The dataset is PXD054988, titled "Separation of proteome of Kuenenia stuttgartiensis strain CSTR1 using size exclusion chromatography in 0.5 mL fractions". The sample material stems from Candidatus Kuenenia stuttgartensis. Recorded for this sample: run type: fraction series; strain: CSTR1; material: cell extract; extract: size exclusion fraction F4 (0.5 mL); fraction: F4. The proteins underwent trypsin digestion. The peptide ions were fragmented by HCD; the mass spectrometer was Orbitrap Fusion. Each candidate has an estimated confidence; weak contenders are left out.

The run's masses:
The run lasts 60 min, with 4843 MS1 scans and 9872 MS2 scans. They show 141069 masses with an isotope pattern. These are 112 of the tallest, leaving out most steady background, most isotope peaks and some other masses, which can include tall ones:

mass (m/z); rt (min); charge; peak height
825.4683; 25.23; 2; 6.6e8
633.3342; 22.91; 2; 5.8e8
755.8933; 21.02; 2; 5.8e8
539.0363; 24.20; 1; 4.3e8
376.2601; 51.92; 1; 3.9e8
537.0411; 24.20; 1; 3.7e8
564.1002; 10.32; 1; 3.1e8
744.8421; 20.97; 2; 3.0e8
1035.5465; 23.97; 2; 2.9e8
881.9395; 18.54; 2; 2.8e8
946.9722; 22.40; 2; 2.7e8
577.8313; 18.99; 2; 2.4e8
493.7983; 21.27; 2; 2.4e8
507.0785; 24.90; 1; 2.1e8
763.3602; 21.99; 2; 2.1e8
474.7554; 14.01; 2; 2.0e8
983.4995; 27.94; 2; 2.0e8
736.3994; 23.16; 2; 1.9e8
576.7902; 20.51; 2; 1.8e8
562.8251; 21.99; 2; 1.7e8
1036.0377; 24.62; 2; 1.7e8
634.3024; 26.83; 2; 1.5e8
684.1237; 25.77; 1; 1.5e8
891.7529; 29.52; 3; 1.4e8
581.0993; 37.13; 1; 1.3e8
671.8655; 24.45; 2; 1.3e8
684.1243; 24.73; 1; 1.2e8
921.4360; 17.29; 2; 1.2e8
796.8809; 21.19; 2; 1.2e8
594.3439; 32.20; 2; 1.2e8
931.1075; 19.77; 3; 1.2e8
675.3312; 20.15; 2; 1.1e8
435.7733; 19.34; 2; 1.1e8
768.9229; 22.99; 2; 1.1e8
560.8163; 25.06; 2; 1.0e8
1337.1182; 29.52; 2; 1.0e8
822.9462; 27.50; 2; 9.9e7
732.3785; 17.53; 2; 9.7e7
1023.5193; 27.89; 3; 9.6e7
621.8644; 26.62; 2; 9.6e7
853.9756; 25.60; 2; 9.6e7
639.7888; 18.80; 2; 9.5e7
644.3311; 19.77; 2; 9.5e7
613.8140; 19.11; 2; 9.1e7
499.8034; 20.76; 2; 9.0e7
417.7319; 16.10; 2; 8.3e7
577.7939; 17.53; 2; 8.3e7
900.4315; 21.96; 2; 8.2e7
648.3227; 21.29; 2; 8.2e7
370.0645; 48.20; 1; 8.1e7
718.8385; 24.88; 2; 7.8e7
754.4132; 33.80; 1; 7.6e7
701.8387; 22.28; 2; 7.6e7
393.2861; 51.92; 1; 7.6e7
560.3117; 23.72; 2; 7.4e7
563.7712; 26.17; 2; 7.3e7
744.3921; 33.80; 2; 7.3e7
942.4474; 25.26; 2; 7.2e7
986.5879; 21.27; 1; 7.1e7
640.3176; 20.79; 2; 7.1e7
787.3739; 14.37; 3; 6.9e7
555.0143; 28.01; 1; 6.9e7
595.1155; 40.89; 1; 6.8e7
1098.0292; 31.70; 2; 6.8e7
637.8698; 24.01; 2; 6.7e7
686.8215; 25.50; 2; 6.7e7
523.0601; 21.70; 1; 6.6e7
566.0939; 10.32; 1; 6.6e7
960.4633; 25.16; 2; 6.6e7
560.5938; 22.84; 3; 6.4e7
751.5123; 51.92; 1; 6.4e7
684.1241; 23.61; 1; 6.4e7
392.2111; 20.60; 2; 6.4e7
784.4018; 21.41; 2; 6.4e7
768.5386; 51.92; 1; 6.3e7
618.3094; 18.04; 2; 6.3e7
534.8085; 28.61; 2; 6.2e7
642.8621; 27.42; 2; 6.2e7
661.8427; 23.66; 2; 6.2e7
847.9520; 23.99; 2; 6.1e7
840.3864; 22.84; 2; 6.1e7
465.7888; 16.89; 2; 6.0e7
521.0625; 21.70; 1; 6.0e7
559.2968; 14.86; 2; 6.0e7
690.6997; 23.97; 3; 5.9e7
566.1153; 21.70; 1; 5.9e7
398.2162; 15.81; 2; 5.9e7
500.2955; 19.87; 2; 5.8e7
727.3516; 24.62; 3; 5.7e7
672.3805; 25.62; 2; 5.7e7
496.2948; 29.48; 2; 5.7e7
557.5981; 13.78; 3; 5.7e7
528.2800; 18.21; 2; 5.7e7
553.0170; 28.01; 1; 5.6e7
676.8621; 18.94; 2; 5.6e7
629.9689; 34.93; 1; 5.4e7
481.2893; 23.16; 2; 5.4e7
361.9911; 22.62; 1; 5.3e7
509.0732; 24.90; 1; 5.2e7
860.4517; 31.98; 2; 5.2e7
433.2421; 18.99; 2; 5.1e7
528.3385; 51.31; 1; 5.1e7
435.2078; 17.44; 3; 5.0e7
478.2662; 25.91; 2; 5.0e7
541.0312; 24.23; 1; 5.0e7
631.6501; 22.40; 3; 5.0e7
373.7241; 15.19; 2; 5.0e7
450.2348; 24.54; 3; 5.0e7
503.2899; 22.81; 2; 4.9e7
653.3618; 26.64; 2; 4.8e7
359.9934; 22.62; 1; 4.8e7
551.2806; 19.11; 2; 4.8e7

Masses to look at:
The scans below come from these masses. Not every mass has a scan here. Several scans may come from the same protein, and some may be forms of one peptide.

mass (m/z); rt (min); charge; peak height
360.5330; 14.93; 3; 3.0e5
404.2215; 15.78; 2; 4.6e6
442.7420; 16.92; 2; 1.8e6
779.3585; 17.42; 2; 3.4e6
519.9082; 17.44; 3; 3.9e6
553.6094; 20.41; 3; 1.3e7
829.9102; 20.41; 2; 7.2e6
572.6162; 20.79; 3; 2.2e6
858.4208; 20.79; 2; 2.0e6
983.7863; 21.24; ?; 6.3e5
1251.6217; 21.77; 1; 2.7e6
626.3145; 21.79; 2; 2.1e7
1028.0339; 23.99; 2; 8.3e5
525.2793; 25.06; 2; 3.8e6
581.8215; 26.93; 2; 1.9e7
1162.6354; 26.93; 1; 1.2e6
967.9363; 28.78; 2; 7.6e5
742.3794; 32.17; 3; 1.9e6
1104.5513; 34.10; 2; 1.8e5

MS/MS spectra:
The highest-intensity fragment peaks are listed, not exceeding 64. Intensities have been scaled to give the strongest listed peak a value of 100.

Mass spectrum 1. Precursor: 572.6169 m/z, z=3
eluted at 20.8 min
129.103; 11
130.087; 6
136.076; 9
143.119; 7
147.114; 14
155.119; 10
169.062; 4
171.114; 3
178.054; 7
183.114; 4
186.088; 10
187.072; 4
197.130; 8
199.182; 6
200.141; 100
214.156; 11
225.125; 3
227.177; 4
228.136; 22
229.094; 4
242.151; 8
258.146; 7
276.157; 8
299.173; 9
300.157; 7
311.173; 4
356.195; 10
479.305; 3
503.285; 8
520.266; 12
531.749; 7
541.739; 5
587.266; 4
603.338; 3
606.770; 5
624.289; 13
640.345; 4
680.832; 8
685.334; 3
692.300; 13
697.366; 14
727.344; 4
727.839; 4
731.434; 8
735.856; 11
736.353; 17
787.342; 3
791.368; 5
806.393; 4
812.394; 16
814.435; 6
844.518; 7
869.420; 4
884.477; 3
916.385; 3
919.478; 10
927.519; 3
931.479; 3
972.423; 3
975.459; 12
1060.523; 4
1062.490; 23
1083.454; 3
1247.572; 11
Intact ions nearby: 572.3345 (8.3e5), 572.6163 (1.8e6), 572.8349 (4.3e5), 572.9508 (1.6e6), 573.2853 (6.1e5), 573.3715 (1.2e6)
Assignment: [+57.0215]-GLQLGQSYDGHNIEK
Posterior probability: 70%
Lower-ranked matches: something unlisted (confidence 30%)
Explained peaks: 200.141 (a2) | 1062.490 (y9) | 228.136 (b2) | 736.353 (y13-NH3^2) | 812.394 (y7) | 147.114 (y1) | 697.366 (y6) | 624.289 (y11^2) | 975.459 (y8) | 214.156 (int. LQ-CO) | 1247.572 (y11) | 735.856 (y13-H2O^2) | 129.103 (y1-H2O) | 186.088 (int. GQ) | 356.195 (b3) | 136.076 (imm Y) | 299.173 (int. QLG) | 680.832 (y12^2) | 503.285 (y4) | 276.157 (y2) | 242.151 (int. LQ) | 258.146 (y2-H2O) | 143.119 (int. LG-CO) | 531.749 (y9^2) | 130.087 (y1-NH3) | 587.266 (y10-NH3^2) | 640.345 (y5) | 171.114 (int. LG)

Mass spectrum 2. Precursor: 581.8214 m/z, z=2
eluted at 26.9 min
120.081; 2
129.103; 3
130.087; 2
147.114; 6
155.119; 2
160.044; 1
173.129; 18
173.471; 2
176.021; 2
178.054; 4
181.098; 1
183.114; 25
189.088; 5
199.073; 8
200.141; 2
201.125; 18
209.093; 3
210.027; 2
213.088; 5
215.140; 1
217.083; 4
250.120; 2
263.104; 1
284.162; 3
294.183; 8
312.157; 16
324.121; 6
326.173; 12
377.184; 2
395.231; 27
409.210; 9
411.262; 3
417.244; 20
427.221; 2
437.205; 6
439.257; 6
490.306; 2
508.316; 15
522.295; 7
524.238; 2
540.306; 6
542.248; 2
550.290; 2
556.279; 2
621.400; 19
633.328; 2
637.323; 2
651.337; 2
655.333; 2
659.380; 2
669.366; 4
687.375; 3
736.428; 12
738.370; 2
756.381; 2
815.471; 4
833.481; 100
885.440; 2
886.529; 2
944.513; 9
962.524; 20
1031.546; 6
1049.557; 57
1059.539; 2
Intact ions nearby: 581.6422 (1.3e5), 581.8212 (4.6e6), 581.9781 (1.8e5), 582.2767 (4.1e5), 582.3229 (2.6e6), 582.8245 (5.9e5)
Assignment: ISEPDLLTFK
Posterior probability: 99%
Lower-ranked matches: nothing close
Explained peaks: 833.481 (y7) | 1049.557 (y9) | 395.231 (y3) | 183.114 (b2-H2O) | 417.244 (y7^2) | 962.524 (y8) | 621.400 (y5) | 201.125 (b2) | 173.129 (a2) | 312.157 (b3-H2O) | 508.316 (y4) | 736.428 (y6) | 326.173 (int. PDL) | 944.513 (y8-H2O) | 409.210 (b4-H2O) | 294.183 (y2) | 199.073 (int. SE-H2O) | 540.306 (int. PDLLT) | 1031.546 (y9-H2O) | 147.114 (y1) | 439.257 (int. PDLL) | 213.088 (int. PD) | 189.088 (int. SE-CO) | 815.471 (y7-H2O) | 217.083 (int. SE) | 687.375 (int. PDLLTF) | 129.103 (y1-H2O) | 490.306 (y4-H2O) | 524.238 (b5-H2O) | 655.333 (b6) | 637.323 (b6-H2O) | 542.248 (b5) | 120.081 (imm F) | 130.087 (y1-NH3) | 427.221 (b4) | 215.140 (int. LT)

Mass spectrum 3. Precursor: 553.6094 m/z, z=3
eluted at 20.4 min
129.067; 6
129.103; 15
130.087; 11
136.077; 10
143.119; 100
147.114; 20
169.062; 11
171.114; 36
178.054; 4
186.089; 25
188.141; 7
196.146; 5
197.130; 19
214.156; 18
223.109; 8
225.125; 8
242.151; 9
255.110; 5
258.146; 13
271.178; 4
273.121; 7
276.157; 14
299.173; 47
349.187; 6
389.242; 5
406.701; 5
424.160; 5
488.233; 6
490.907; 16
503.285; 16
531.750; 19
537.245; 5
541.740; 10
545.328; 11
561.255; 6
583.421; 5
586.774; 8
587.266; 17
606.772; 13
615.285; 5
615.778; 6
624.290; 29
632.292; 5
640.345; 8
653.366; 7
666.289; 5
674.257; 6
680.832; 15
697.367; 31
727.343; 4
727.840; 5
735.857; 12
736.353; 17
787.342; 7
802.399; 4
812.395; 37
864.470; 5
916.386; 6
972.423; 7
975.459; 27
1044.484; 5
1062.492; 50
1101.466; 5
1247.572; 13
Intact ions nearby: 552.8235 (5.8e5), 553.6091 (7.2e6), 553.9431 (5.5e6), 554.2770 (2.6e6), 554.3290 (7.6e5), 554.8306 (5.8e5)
Assignment: GLQLGQSYDGHNIEK
Posterior probability: 99%
Lower-ranked matches: nothing close
Explained peaks: 143.119 (a2) | 1062.492 (y9) | 299.173 (b3) | 812.395 (y7) | 171.114 (b2) | 697.367 (y6) | 624.290 (y11^2) | 975.459 (y8) | 186.089 (int. GQ) | 147.114 (y1) | 531.750 (y9^2) | 214.156 (int. LQ-CO) | 736.353 (y13-NH3^2) | 587.266 (y10-NH3^2) | 503.285 (y4) | 680.832 (y12^2) | 129.103 (y1-H2O) | 276.157 (y2) | 1247.572 (y11) | 258.146 (y2-H2O) | 735.857 (y13-H2O^2) | 130.087 (y1-NH3) | 136.077 (imm Y) | 242.151 (int. LQ) | 586.774 (y10-H2O^2) | 640.345 (y5) | 273.121 (int. GQS) | 349.187 (y6^2) | 615.778 (y11-NH3^2) | 488.233 (y8^2) | 389.242 (y3) | 406.701 (y7^2) | 255.110 (int. GQS-H2O) | 615.285 (y11-H2O^2) | 424.160 (int. DGHN) | 1044.484 (y9-H2O) | 271.178 (a3)

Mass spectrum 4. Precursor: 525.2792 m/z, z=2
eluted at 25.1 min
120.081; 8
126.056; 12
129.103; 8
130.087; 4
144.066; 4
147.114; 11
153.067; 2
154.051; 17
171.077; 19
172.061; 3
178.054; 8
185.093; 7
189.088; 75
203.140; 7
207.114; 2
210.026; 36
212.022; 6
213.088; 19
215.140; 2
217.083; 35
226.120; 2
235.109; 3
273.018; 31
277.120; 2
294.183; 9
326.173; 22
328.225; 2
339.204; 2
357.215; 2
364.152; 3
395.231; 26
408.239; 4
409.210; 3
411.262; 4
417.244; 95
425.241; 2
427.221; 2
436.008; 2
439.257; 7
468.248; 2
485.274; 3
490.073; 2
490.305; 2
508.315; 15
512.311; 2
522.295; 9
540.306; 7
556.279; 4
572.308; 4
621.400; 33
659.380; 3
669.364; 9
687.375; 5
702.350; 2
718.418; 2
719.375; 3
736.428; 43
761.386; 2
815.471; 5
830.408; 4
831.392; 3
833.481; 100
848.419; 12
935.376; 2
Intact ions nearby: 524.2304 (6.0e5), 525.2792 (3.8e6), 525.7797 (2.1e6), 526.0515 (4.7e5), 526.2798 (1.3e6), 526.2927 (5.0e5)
Compared with scan 2, the neutral mass is about 113.08 Da lighter. Shared peaks include that scan's y1, y2, y3, y4, y5, y6, y7 and y7^2.
Assignment: SEPDLLTFK
Posterior probability: 99%
Lower-ranked matches: nothing close
Explained peaks: 833.481 (y7) | 417.244 (y7^2) | 189.088 (a2) | 736.428 (y6) | 217.083 (b2) | 621.400 (y5) | 395.231 (y3) | 326.173 (int. PDL) | 213.088 (int. PD) | 508.315 (y4) | 147.114 (y1) | 294.183 (y2) | 129.103 (y1-H2O) | 120.081 (imm F) | 540.306 (int. PDLLT) | 439.257 (int. PDLL) | 185.093 (int. PD-CO) | 815.471 (y7-H2O) | 687.375 (int. PDLLTF) | 408.239 (y7-H2O^2) | 130.087 (y1-NH3) | 215.140 (int. LT) | 718.418 (y6-H2O) | 490.305 (y4-H2O) | 328.225 (int. LLT)

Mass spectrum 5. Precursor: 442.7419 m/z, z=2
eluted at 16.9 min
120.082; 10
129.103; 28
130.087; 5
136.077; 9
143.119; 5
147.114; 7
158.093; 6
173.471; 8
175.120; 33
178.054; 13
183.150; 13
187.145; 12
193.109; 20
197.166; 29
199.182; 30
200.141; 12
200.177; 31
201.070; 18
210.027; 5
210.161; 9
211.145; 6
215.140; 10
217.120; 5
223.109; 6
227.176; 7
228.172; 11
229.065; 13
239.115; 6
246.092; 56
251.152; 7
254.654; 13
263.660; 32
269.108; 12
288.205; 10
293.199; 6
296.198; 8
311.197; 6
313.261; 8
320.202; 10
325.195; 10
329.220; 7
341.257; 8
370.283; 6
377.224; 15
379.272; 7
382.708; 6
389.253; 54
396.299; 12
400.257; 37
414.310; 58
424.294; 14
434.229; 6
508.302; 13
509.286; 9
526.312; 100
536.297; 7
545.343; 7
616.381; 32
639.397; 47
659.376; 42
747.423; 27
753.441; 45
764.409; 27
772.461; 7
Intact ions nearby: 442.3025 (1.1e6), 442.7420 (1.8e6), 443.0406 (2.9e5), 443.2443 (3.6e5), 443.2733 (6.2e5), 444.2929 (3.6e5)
Assignment: MNIHTLR
Posterior probability: 98%
Lower-ranked matches: nothing close
Explained peaks: 526.312 (y4) | 246.092 (b2) | 389.253 (y3) | 639.397 (y5) | 753.441 (y6) | 175.120 (y1) | 263.660 (y4^2) | 377.224 (y6^2) | 229.065 (b2-NH3) | 254.654 (y4-H2O^2) | 508.302 (y4-H2O) | 187.145 (int. TL-CO) | 288.205 (y2) | 215.140 (int. TL) | 320.202 (y5^2) | 509.286 (y4-NH3) | 251.152 (int. IH) | 239.115 (int. HT) | 434.229 (prec-NH3^2) | 311.197 (y5-H2O^2) | 158.093 (y1-NH3)

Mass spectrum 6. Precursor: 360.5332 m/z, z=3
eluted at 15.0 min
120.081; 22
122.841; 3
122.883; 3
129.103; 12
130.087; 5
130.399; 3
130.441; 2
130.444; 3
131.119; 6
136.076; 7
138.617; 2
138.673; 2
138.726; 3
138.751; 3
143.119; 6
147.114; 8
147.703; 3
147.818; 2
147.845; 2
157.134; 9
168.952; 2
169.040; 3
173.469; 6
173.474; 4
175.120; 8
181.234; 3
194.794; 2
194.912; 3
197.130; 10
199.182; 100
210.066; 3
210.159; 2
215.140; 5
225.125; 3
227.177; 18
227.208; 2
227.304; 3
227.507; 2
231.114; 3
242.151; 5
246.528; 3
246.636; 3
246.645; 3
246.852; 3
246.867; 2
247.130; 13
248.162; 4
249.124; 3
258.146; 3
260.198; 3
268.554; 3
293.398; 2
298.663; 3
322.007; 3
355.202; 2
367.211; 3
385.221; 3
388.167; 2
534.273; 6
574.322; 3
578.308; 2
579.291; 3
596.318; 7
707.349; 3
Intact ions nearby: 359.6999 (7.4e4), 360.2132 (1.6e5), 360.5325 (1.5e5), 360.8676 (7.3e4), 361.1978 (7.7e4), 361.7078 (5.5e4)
Assignment: LQIEPNHTK
Posterior probability: 90%
Lower-ranked matches: nothing close
Explained peaks: 129.103 (y1-H2O) | 147.114 (y1) | 596.318 (y5) | 130.087 (y1-NH3) | 242.151 (b2) | 248.162 (y2) | 579.291 (y5-NH3) | 225.125 (b2-NH3) | 385.221 (y3) | 298.663 (y5^2) | 367.211 (y3-H2O) | 707.349 (y6-H2O) | 578.308 (y5-H2O)

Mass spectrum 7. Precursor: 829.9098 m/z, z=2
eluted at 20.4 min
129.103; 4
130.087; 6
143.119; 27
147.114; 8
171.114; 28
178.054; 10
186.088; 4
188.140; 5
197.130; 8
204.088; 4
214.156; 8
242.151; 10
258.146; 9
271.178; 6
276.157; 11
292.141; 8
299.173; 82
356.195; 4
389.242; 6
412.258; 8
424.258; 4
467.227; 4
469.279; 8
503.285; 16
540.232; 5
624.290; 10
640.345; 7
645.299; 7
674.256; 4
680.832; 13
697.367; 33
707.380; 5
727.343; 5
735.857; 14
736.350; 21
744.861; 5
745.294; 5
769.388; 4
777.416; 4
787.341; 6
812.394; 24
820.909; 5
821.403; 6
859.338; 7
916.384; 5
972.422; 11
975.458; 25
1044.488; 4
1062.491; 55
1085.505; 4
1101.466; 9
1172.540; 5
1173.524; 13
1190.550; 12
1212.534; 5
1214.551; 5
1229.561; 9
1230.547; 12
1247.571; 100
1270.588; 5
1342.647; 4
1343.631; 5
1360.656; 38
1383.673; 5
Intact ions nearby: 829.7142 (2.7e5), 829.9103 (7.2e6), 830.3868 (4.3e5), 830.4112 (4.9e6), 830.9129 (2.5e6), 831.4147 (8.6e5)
The same neutral mass as scan 3, at another charge and at about the same time. The peaks in common include that scan's y5, y6, y7, y8, y9, y11, y11^2 and y12^2.
Assignment: GLQLGQSYDGHNIEK
Posterior probability: 99%
Lower-ranked matches: nothing close
Explained peaks: 1247.571 (y11) | 299.173 (b3) | 1062.491 (y9) | 1360.656 (y12) | 697.367 (y6) | 171.114 (b2) | 143.119 (a2) | 975.458 (y8) | 812.394 (y7) | 736.350 (y13-NH3^2) | 503.285 (y4) | 735.857 (y13-H2O^2) | 1173.524 (y10-NH3) | 680.832 (y12^2) | 1190.550 (y10) | 1230.547 (y11-NH3) | 276.157 (y2) | 242.151 (int. LQ) | 624.290 (y11^2) | 258.146 (y2-H2O) | 1229.561 (y11-H2O) | 412.258 (b4) | 214.156 (int. LQ-CO) | 147.114 (y1) | 469.279 (b5) | 640.345 (y5) | 821.403 (prec-NH3^2) | 130.087 (y1-NH3) | 271.178 (a3) | 389.242 (y3) | 1270.588 (b12) | 744.861 (y13^2) | 1383.673 (b13) | 1343.631 (y12-NH3) | 1172.540 (y10-H2O) | 820.909 (prec-H2O^2) | 129.103 (y1-H2O) | 1342.647 (y12-H2O) | 1044.488 (y9-H2O) | 186.088 (int. GQ)

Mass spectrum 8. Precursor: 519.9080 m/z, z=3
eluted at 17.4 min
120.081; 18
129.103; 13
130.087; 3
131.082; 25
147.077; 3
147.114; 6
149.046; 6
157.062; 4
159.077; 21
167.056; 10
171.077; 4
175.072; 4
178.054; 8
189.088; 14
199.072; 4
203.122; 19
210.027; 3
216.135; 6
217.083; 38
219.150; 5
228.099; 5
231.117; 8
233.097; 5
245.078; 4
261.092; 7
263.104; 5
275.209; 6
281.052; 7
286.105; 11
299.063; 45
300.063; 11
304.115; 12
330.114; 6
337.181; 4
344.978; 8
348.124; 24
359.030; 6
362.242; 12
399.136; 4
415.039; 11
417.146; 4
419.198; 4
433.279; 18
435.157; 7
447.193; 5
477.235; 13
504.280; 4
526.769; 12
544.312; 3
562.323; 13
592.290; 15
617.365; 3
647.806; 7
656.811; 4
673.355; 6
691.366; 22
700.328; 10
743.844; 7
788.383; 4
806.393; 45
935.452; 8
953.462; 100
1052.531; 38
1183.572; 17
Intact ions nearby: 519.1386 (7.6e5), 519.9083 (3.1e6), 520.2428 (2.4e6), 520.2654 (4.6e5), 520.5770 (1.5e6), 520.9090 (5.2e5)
Assignment: ASSEMVFDEEASKK
Posterior probability: 99%
Lower-ranked matches: nothing close
Explained peaks: 953.462 (y8) | 806.393 (y7) | 1052.531 (y9) | 217.083 (int. SE) | 131.082 (a2) | 348.124 (int. SEM) | 691.366 (y6) | 159.077 (b2) | 203.122 (int. MV-CO) | 433.279 (y4) | 120.081 (imm F) | 1183.572 (y10) | 592.290 (y10^2) | 189.088 (int. SE-CO) | 129.103 (y1-H2O) | 562.323 (y5) | 477.235 (y8^2) | 362.242 (y3) | 304.115 (int. SSE) | 526.769 (y9^2) | 286.105 (int. SSE-H2O) | 700.328 (y12^2) | 935.452 (y8-H2O) | 231.117 (int. MV) | 647.806 (y11-H2O^2) | 261.092 (int. EM) | 435.157 (int. SSEM) | 743.844 (y13^2) | 216.135 (int. SK) | 147.114 (y1) | 275.209 (y2) | 330.114 (int. SEM-H2O) | 673.355 (y6-H2O) | 228.099 (b3-H2O) | 263.104 (int. FD) | 447.193 (int. SEMV) | 233.097 (int. EM-CO) | 175.072 (int. SS) | 199.072 (int. SE-H2O) | 337.181 (y6-H2O^2) | 788.383 (y7-H2O) | 157.062 (int. SS-H2O) | 656.811 (y11^2) | 245.078 (int. DE) | 544.312 (y5-H2O) | 130.087 (y1-NH3) | 147.077 (int. SS-CO)

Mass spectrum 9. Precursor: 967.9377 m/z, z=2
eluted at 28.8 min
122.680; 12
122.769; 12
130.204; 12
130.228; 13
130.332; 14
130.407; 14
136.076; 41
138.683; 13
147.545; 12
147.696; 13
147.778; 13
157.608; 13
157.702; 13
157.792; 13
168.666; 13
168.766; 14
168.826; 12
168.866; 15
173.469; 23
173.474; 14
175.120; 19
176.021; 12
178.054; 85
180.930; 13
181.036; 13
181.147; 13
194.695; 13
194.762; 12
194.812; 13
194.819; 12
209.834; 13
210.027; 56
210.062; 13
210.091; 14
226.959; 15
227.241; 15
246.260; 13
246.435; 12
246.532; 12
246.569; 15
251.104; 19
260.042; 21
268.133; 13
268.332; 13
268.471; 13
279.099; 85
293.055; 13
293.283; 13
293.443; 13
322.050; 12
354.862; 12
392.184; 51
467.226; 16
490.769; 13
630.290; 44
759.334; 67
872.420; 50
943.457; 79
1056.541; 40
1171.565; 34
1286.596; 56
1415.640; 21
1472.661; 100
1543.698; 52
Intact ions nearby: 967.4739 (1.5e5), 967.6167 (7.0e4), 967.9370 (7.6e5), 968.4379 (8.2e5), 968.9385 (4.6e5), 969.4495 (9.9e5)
Assignment: YDIAGEDDLAIEYYER
Posterior probability: 99%
Lower-ranked matches: nothing close
Explained peaks: 1472.661 (y12) | 279.099 (b2) | 943.457 (y7) | 759.334 (y5) | 1286.596 (y10) | 1543.698 (y13) | 392.184 (b3) | 872.420 (y6) | 630.290 (y4) | 136.076 (imm Y) | 1056.541 (y8) | 1171.565 (y9) | 1415.640 (y11) | 251.104 (a2) | 175.120 (y1) | 467.226 (y3)

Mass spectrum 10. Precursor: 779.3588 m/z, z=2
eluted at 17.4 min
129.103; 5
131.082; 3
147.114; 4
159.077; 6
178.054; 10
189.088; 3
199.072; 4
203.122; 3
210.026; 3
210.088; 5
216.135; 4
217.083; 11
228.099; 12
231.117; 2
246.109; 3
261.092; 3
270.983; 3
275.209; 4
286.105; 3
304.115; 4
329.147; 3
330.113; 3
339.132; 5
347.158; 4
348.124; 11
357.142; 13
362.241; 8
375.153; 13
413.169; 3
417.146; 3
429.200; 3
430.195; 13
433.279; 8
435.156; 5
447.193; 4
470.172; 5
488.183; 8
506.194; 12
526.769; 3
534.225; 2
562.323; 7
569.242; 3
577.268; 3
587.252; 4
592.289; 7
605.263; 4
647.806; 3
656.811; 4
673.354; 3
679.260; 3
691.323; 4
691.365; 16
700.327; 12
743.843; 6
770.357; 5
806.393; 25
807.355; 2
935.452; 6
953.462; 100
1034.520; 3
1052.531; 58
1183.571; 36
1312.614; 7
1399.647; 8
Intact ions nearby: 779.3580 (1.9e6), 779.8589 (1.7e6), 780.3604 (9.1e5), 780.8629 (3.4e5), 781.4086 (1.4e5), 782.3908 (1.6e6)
The same neutral mass as scan 8, at another charge and at about the same time. The peaks in common include scan 8's y8, y9, y9^2, y10, y10^2, y11^2, y12^2 and y13^2.
Assignment: ASSEMVFDEEASKK
Posterior probability: 99%
Lower-ranked matches: nothing close
Explained peaks: 953.462 (y8) | 1052.531 (y9) | 1183.571 (y10) | 806.393 (y7) | 691.365 (y6) | 357.142 (b4-H2O) | 375.153 (b4) | 228.099 (b3-H2O) | 506.194 (b5) | 700.327 (y12^2) | 217.083 (int. SE) | 348.124 (int. SEM) | 362.241 (y3) | 433.279 (y4) | 488.183 (b5-H2O) | 1399.647 (y12) | 1312.614 (y11) | 562.323 (y5) | 592.289 (y10^2) | 935.452 (y8-H2O) | 743.843 (y13^2) | 159.077 (b2) | 129.103 (y1-H2O) | 435.156 (int. SSEM) | 770.357 (prec-H2O^2) | 587.252 (b6-H2O) | 691.323 (y12-H2O^2) | 275.209 (y2) | 304.115 (int. SSE) | 656.811 (y11^2) | 216.135 (int. SK) | 605.263 (b6) | 199.072 (int. SE-H2O) | 347.158 (a4) | 147.114 (y1) | 447.193 (int. SEMV) | 330.113 (int. SEM-H2O) | 203.122 (int. MV-CO) | 131.082 (a2) | 577.268 (a6) | 286.105 (int. SSE-H2O) | 189.088 (int. SE-CO) | 1034.520 (y9-H2O) | 647.806 (y11-H2O^2) | 673.354 (y6-H2O) | 246.109 (b3) | 261.092 (int. EM) | 526.769 (y9^2) | 231.117 (int. MV)

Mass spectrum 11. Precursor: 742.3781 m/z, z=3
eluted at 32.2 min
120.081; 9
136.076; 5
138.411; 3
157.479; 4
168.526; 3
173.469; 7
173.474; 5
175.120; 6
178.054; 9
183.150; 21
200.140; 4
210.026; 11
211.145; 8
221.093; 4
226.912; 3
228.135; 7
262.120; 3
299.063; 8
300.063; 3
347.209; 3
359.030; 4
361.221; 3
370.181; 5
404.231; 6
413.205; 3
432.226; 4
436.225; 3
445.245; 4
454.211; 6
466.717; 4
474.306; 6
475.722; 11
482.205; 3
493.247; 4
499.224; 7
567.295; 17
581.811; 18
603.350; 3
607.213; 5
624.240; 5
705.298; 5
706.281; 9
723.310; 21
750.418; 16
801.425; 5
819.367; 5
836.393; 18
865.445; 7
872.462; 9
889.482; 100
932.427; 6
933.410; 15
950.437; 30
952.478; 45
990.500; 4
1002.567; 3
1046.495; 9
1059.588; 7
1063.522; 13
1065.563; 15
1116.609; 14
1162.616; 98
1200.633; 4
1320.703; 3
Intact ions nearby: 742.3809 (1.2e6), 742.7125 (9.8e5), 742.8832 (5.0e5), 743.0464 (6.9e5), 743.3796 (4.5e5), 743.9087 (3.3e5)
Assignment: QGHEGDVLNIPISDFELSVR
Posterior probability: 99%
Lower-ranked matches: nothing close
Explained peaks: 1162.616 (y10) | 952.478 (y8) | 950.437 (b9) | 183.150 (int. IP-CO) | 723.310 (b7) | 581.811 (y10^2) | 836.393 (b8) | 750.418 (y6) | 1065.563 (y9) | 933.410 (b9-NH3) | 1063.522 (b10) | 475.722 (b9^2) | 1046.495 (b10-NH3) | 706.281 (b7-NH3) | 120.081 (imm F) | 211.145 (int. IP) | 865.445 (y7) | 228.135 (int. LN) | 932.427 (b9-H2O) | 175.120 (y1) | 474.306 (y4) | 624.240 (b6) | 607.213 (b6-NH3) | 705.298 (b7-H2O) | 819.367 (b8-NH3) | 200.140 (int. LN-CO) | 466.717 (b9-H2O^2) | 413.205 (int. PISD) | 361.221 (y3) | 603.350 (y5)

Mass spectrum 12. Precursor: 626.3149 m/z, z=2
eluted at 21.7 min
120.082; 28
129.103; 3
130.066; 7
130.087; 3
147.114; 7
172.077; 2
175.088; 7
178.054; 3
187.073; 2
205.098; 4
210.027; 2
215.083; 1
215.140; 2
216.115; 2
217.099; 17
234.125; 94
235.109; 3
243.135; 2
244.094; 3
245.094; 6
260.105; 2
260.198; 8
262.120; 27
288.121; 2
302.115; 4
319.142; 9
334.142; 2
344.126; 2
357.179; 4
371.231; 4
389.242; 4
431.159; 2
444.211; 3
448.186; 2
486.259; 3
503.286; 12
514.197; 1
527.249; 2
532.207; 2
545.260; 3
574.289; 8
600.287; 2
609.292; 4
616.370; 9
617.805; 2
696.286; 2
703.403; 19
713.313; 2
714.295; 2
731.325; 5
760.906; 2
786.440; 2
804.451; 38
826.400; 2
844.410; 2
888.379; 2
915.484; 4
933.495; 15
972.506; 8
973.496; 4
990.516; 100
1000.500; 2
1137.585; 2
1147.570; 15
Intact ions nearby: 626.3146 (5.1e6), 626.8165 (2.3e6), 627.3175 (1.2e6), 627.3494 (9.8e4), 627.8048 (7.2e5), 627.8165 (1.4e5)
Assignment: NFGETSLNEIK
Posterior probability: 99%
Lower-ranked matches: nothing close
Explained peaks: 990.516 (y9) | 234.125 (a2) | 804.451 (y7) | 120.082 (imm F) | 262.120 (b2) | 703.403 (y6) | 933.495 (y8) | 503.286 (y4) | 319.142 (b3) | 616.370 (y5) | 972.506 (y9-H2O) | 260.198 (y2) | 147.114 (y1) | 245.094 (b2-NH3) | 302.115 (b3-NH3) | 389.242 (y3) | 973.496 (y9-NH3) | 371.231 (y3-H2O) | 357.179 (int. LNE) | 915.484 (y8-H2O) | 205.098 (int. FG) | 244.094 (int. NE) | 444.211 (int. SLNE) | 129.103 (y1-H2O) | 486.259 (y4-NH3) | 130.087 (y1-NH3) | 1137.585 (y10) | 334.142 (int. FGE) | 243.135 (int. EI) | 187.073 (int. GE) | 431.159 (b4-NH3) | 448.186 (b4) | 532.207 (b5-NH3) | 215.140 (int. EI-CO) | 786.440 (y7-H2O) | 288.121 (int. GET) | 617.805 (prec-NH3^2)

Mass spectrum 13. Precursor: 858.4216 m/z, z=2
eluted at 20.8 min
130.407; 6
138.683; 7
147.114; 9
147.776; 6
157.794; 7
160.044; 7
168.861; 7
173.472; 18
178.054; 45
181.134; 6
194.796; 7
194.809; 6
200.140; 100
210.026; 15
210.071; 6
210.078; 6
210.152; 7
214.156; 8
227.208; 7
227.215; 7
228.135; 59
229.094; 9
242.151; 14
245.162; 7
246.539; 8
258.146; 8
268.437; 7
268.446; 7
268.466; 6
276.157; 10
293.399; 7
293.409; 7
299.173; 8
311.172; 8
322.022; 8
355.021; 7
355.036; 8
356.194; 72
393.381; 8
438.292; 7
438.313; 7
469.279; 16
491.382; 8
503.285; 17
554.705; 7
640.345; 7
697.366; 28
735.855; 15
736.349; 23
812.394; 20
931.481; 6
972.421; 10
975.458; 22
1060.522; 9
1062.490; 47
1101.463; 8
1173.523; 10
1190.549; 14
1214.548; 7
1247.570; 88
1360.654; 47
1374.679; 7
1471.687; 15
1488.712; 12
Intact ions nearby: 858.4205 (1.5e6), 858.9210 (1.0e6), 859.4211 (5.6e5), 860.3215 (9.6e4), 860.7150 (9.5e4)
Relative to scan 3, the neutral mass is about 57.02 Da heavier. Shared peaks include that scan's y2, y4, y5, y6, y7, y8, y9 and y11. Moved by the same mass: that scan's b2 to 228.135, b3 to 356.194.
Assignment: [+57.0215]-GLQLGQSYDGHNIEK
Posterior probability: 70%
Lower-ranked matches: something unlisted (confidence 30%)
Explained peaks: 200.140 (a2) | 1247.570 (y11) | 356.194 (b3) | 228.135 (b2) | 1360.654 (y12) | 1062.490 (y9) | 697.366 (y6) | 736.349 (y13-NH3^2) | 975.458 (y8) | 812.394 (y7) | 503.285 (y4) | 469.279 (b4) | 1471.687 (y13-NH3) | 735.855 (y13-H2O^2) | 1190.549 (y10) | 242.151 (int. LQ) | 1488.712 (y13) | 276.157 (y2) | 1173.523 (y10-NH3) | 147.114 (y1) | 299.173 (int. QLG) | 258.146 (y2-H2O) | 214.156 (int. LQ-CO) | 640.345 (y5)

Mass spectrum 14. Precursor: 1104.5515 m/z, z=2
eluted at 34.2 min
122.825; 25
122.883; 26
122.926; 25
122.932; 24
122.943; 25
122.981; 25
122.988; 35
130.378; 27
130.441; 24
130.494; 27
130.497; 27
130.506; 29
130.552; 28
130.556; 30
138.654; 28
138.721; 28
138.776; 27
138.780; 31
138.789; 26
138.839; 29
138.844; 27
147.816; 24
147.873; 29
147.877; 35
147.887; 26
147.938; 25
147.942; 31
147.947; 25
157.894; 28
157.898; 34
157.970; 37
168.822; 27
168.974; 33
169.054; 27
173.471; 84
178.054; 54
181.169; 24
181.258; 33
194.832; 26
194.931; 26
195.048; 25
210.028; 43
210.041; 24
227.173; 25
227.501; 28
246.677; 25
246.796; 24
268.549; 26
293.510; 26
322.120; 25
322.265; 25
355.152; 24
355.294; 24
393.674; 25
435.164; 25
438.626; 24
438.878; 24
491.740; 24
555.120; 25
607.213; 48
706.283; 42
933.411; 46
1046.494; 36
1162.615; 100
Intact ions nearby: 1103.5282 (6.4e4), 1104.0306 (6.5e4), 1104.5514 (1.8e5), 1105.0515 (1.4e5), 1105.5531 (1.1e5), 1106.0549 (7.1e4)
Relative to scan 11, this peptide measures about 17.02 Da lighter. The peaks in common include scan 11's y10. Shifted by that mass: scan 11's b6 to 607.213, b7 to 706.283, b9 to 933.411, b10 to 1046.494.
Assignment: [-17.0265]-QGHEGDVLNIPISDFELSVR
Posterior probability: 90%
Lower-ranked matches: nothing close
Explained peaks: 1162.615 (y10) | 607.213 (b6) | 933.411 (b9) | 706.283 (b7) | 1046.494 (b10) | 435.164 (b4)

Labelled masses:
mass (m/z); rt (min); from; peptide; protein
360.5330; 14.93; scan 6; LQIEPNHTK; RNA polymerase alpha subunit C-terminal domain-containing protein (Q1Q053)
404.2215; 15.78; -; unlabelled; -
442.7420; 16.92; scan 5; MNIHTLR; RNA polymerase alpha subunit C-terminal domain-containing protein (Q1Q053)
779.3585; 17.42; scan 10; ASSEMVFDEEASKK; RNA polymerase alpha subunit C-terminal domain-containing protein (Q1Q053)
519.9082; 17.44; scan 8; ASSEMVFDEEASKK; RNA polymerase alpha subunit C-terminal domain-containing protein (Q1Q053)
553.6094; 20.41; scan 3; GLQLGQSYDGHNIEK; RNA polymerase alpha subunit C-terminal domain-containing protein (Q1Q053)
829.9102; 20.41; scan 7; GLQLGQSYDGHNIEK; RNA polymerase alpha subunit C-terminal domain-containing protein (Q1Q053)
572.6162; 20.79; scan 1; [+57.0215]-GLQLGQSYDGHNIEK (uncertain); RNA polymerase alpha subunit C-terminal domain-containing protein (Q1Q053), if the peptide is right
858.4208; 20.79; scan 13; [+57.0215]-GLQLGQSYDGHNIEK (uncertain); RNA polymerase alpha subunit C-terminal domain-containing protein (Q1Q053), if the peptide is right
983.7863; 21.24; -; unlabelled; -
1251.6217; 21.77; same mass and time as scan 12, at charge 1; NFGETSLNEIK; RNA polymerase alpha subunit C-terminal domain-containing protein (Q1Q053)
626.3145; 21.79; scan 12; NFGETSLNEIK; RNA polymerase alpha subunit C-terminal domain-containing protein (Q1Q053)
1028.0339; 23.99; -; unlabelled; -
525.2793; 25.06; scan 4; SEPDLLTFK; RNA polymerase alpha subunit C-terminal domain-containing protein (Q1Q053)
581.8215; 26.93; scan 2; ISEPDLLTFK; RNA polymerase alpha subunit C-terminal domain-containing protein (Q1Q053)
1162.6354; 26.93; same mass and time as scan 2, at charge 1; ISEPDLLTFK; RNA polymerase alpha subunit C-terminal domain-containing protein (Q1Q053)
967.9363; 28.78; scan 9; YDIAGEDDLAIEYYER; RNA polymerase alpha subunit C-terminal domain-containing protein (Q1Q053)
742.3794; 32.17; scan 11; QGHEGDVLNIPISDFELSVR; RNA polymerase alpha subunit C-terminal domain-containing protein (Q1Q053)
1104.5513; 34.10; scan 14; [-17.0265]-QGHEGDVLNIPISDFELSVR; RNA polymerase alpha subunit C-terminal domain-containing protein (Q1Q053)

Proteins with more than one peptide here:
- Scans 2, 3, 4, 5, 6, 7, 8, 9, 10, 11, 12 and 14: 9 peptides of RNA polymerase alpha subunit C-terminal domain-containing protein (KsCSTR_05280, Q1Q053, Kuenenia stuttgartiensis). These scans cover residues 187-195, 204-219, 273-306, 314-320, 325-345 and 352-366 of its 380 residues. Scans 1 and 13 may belong here too.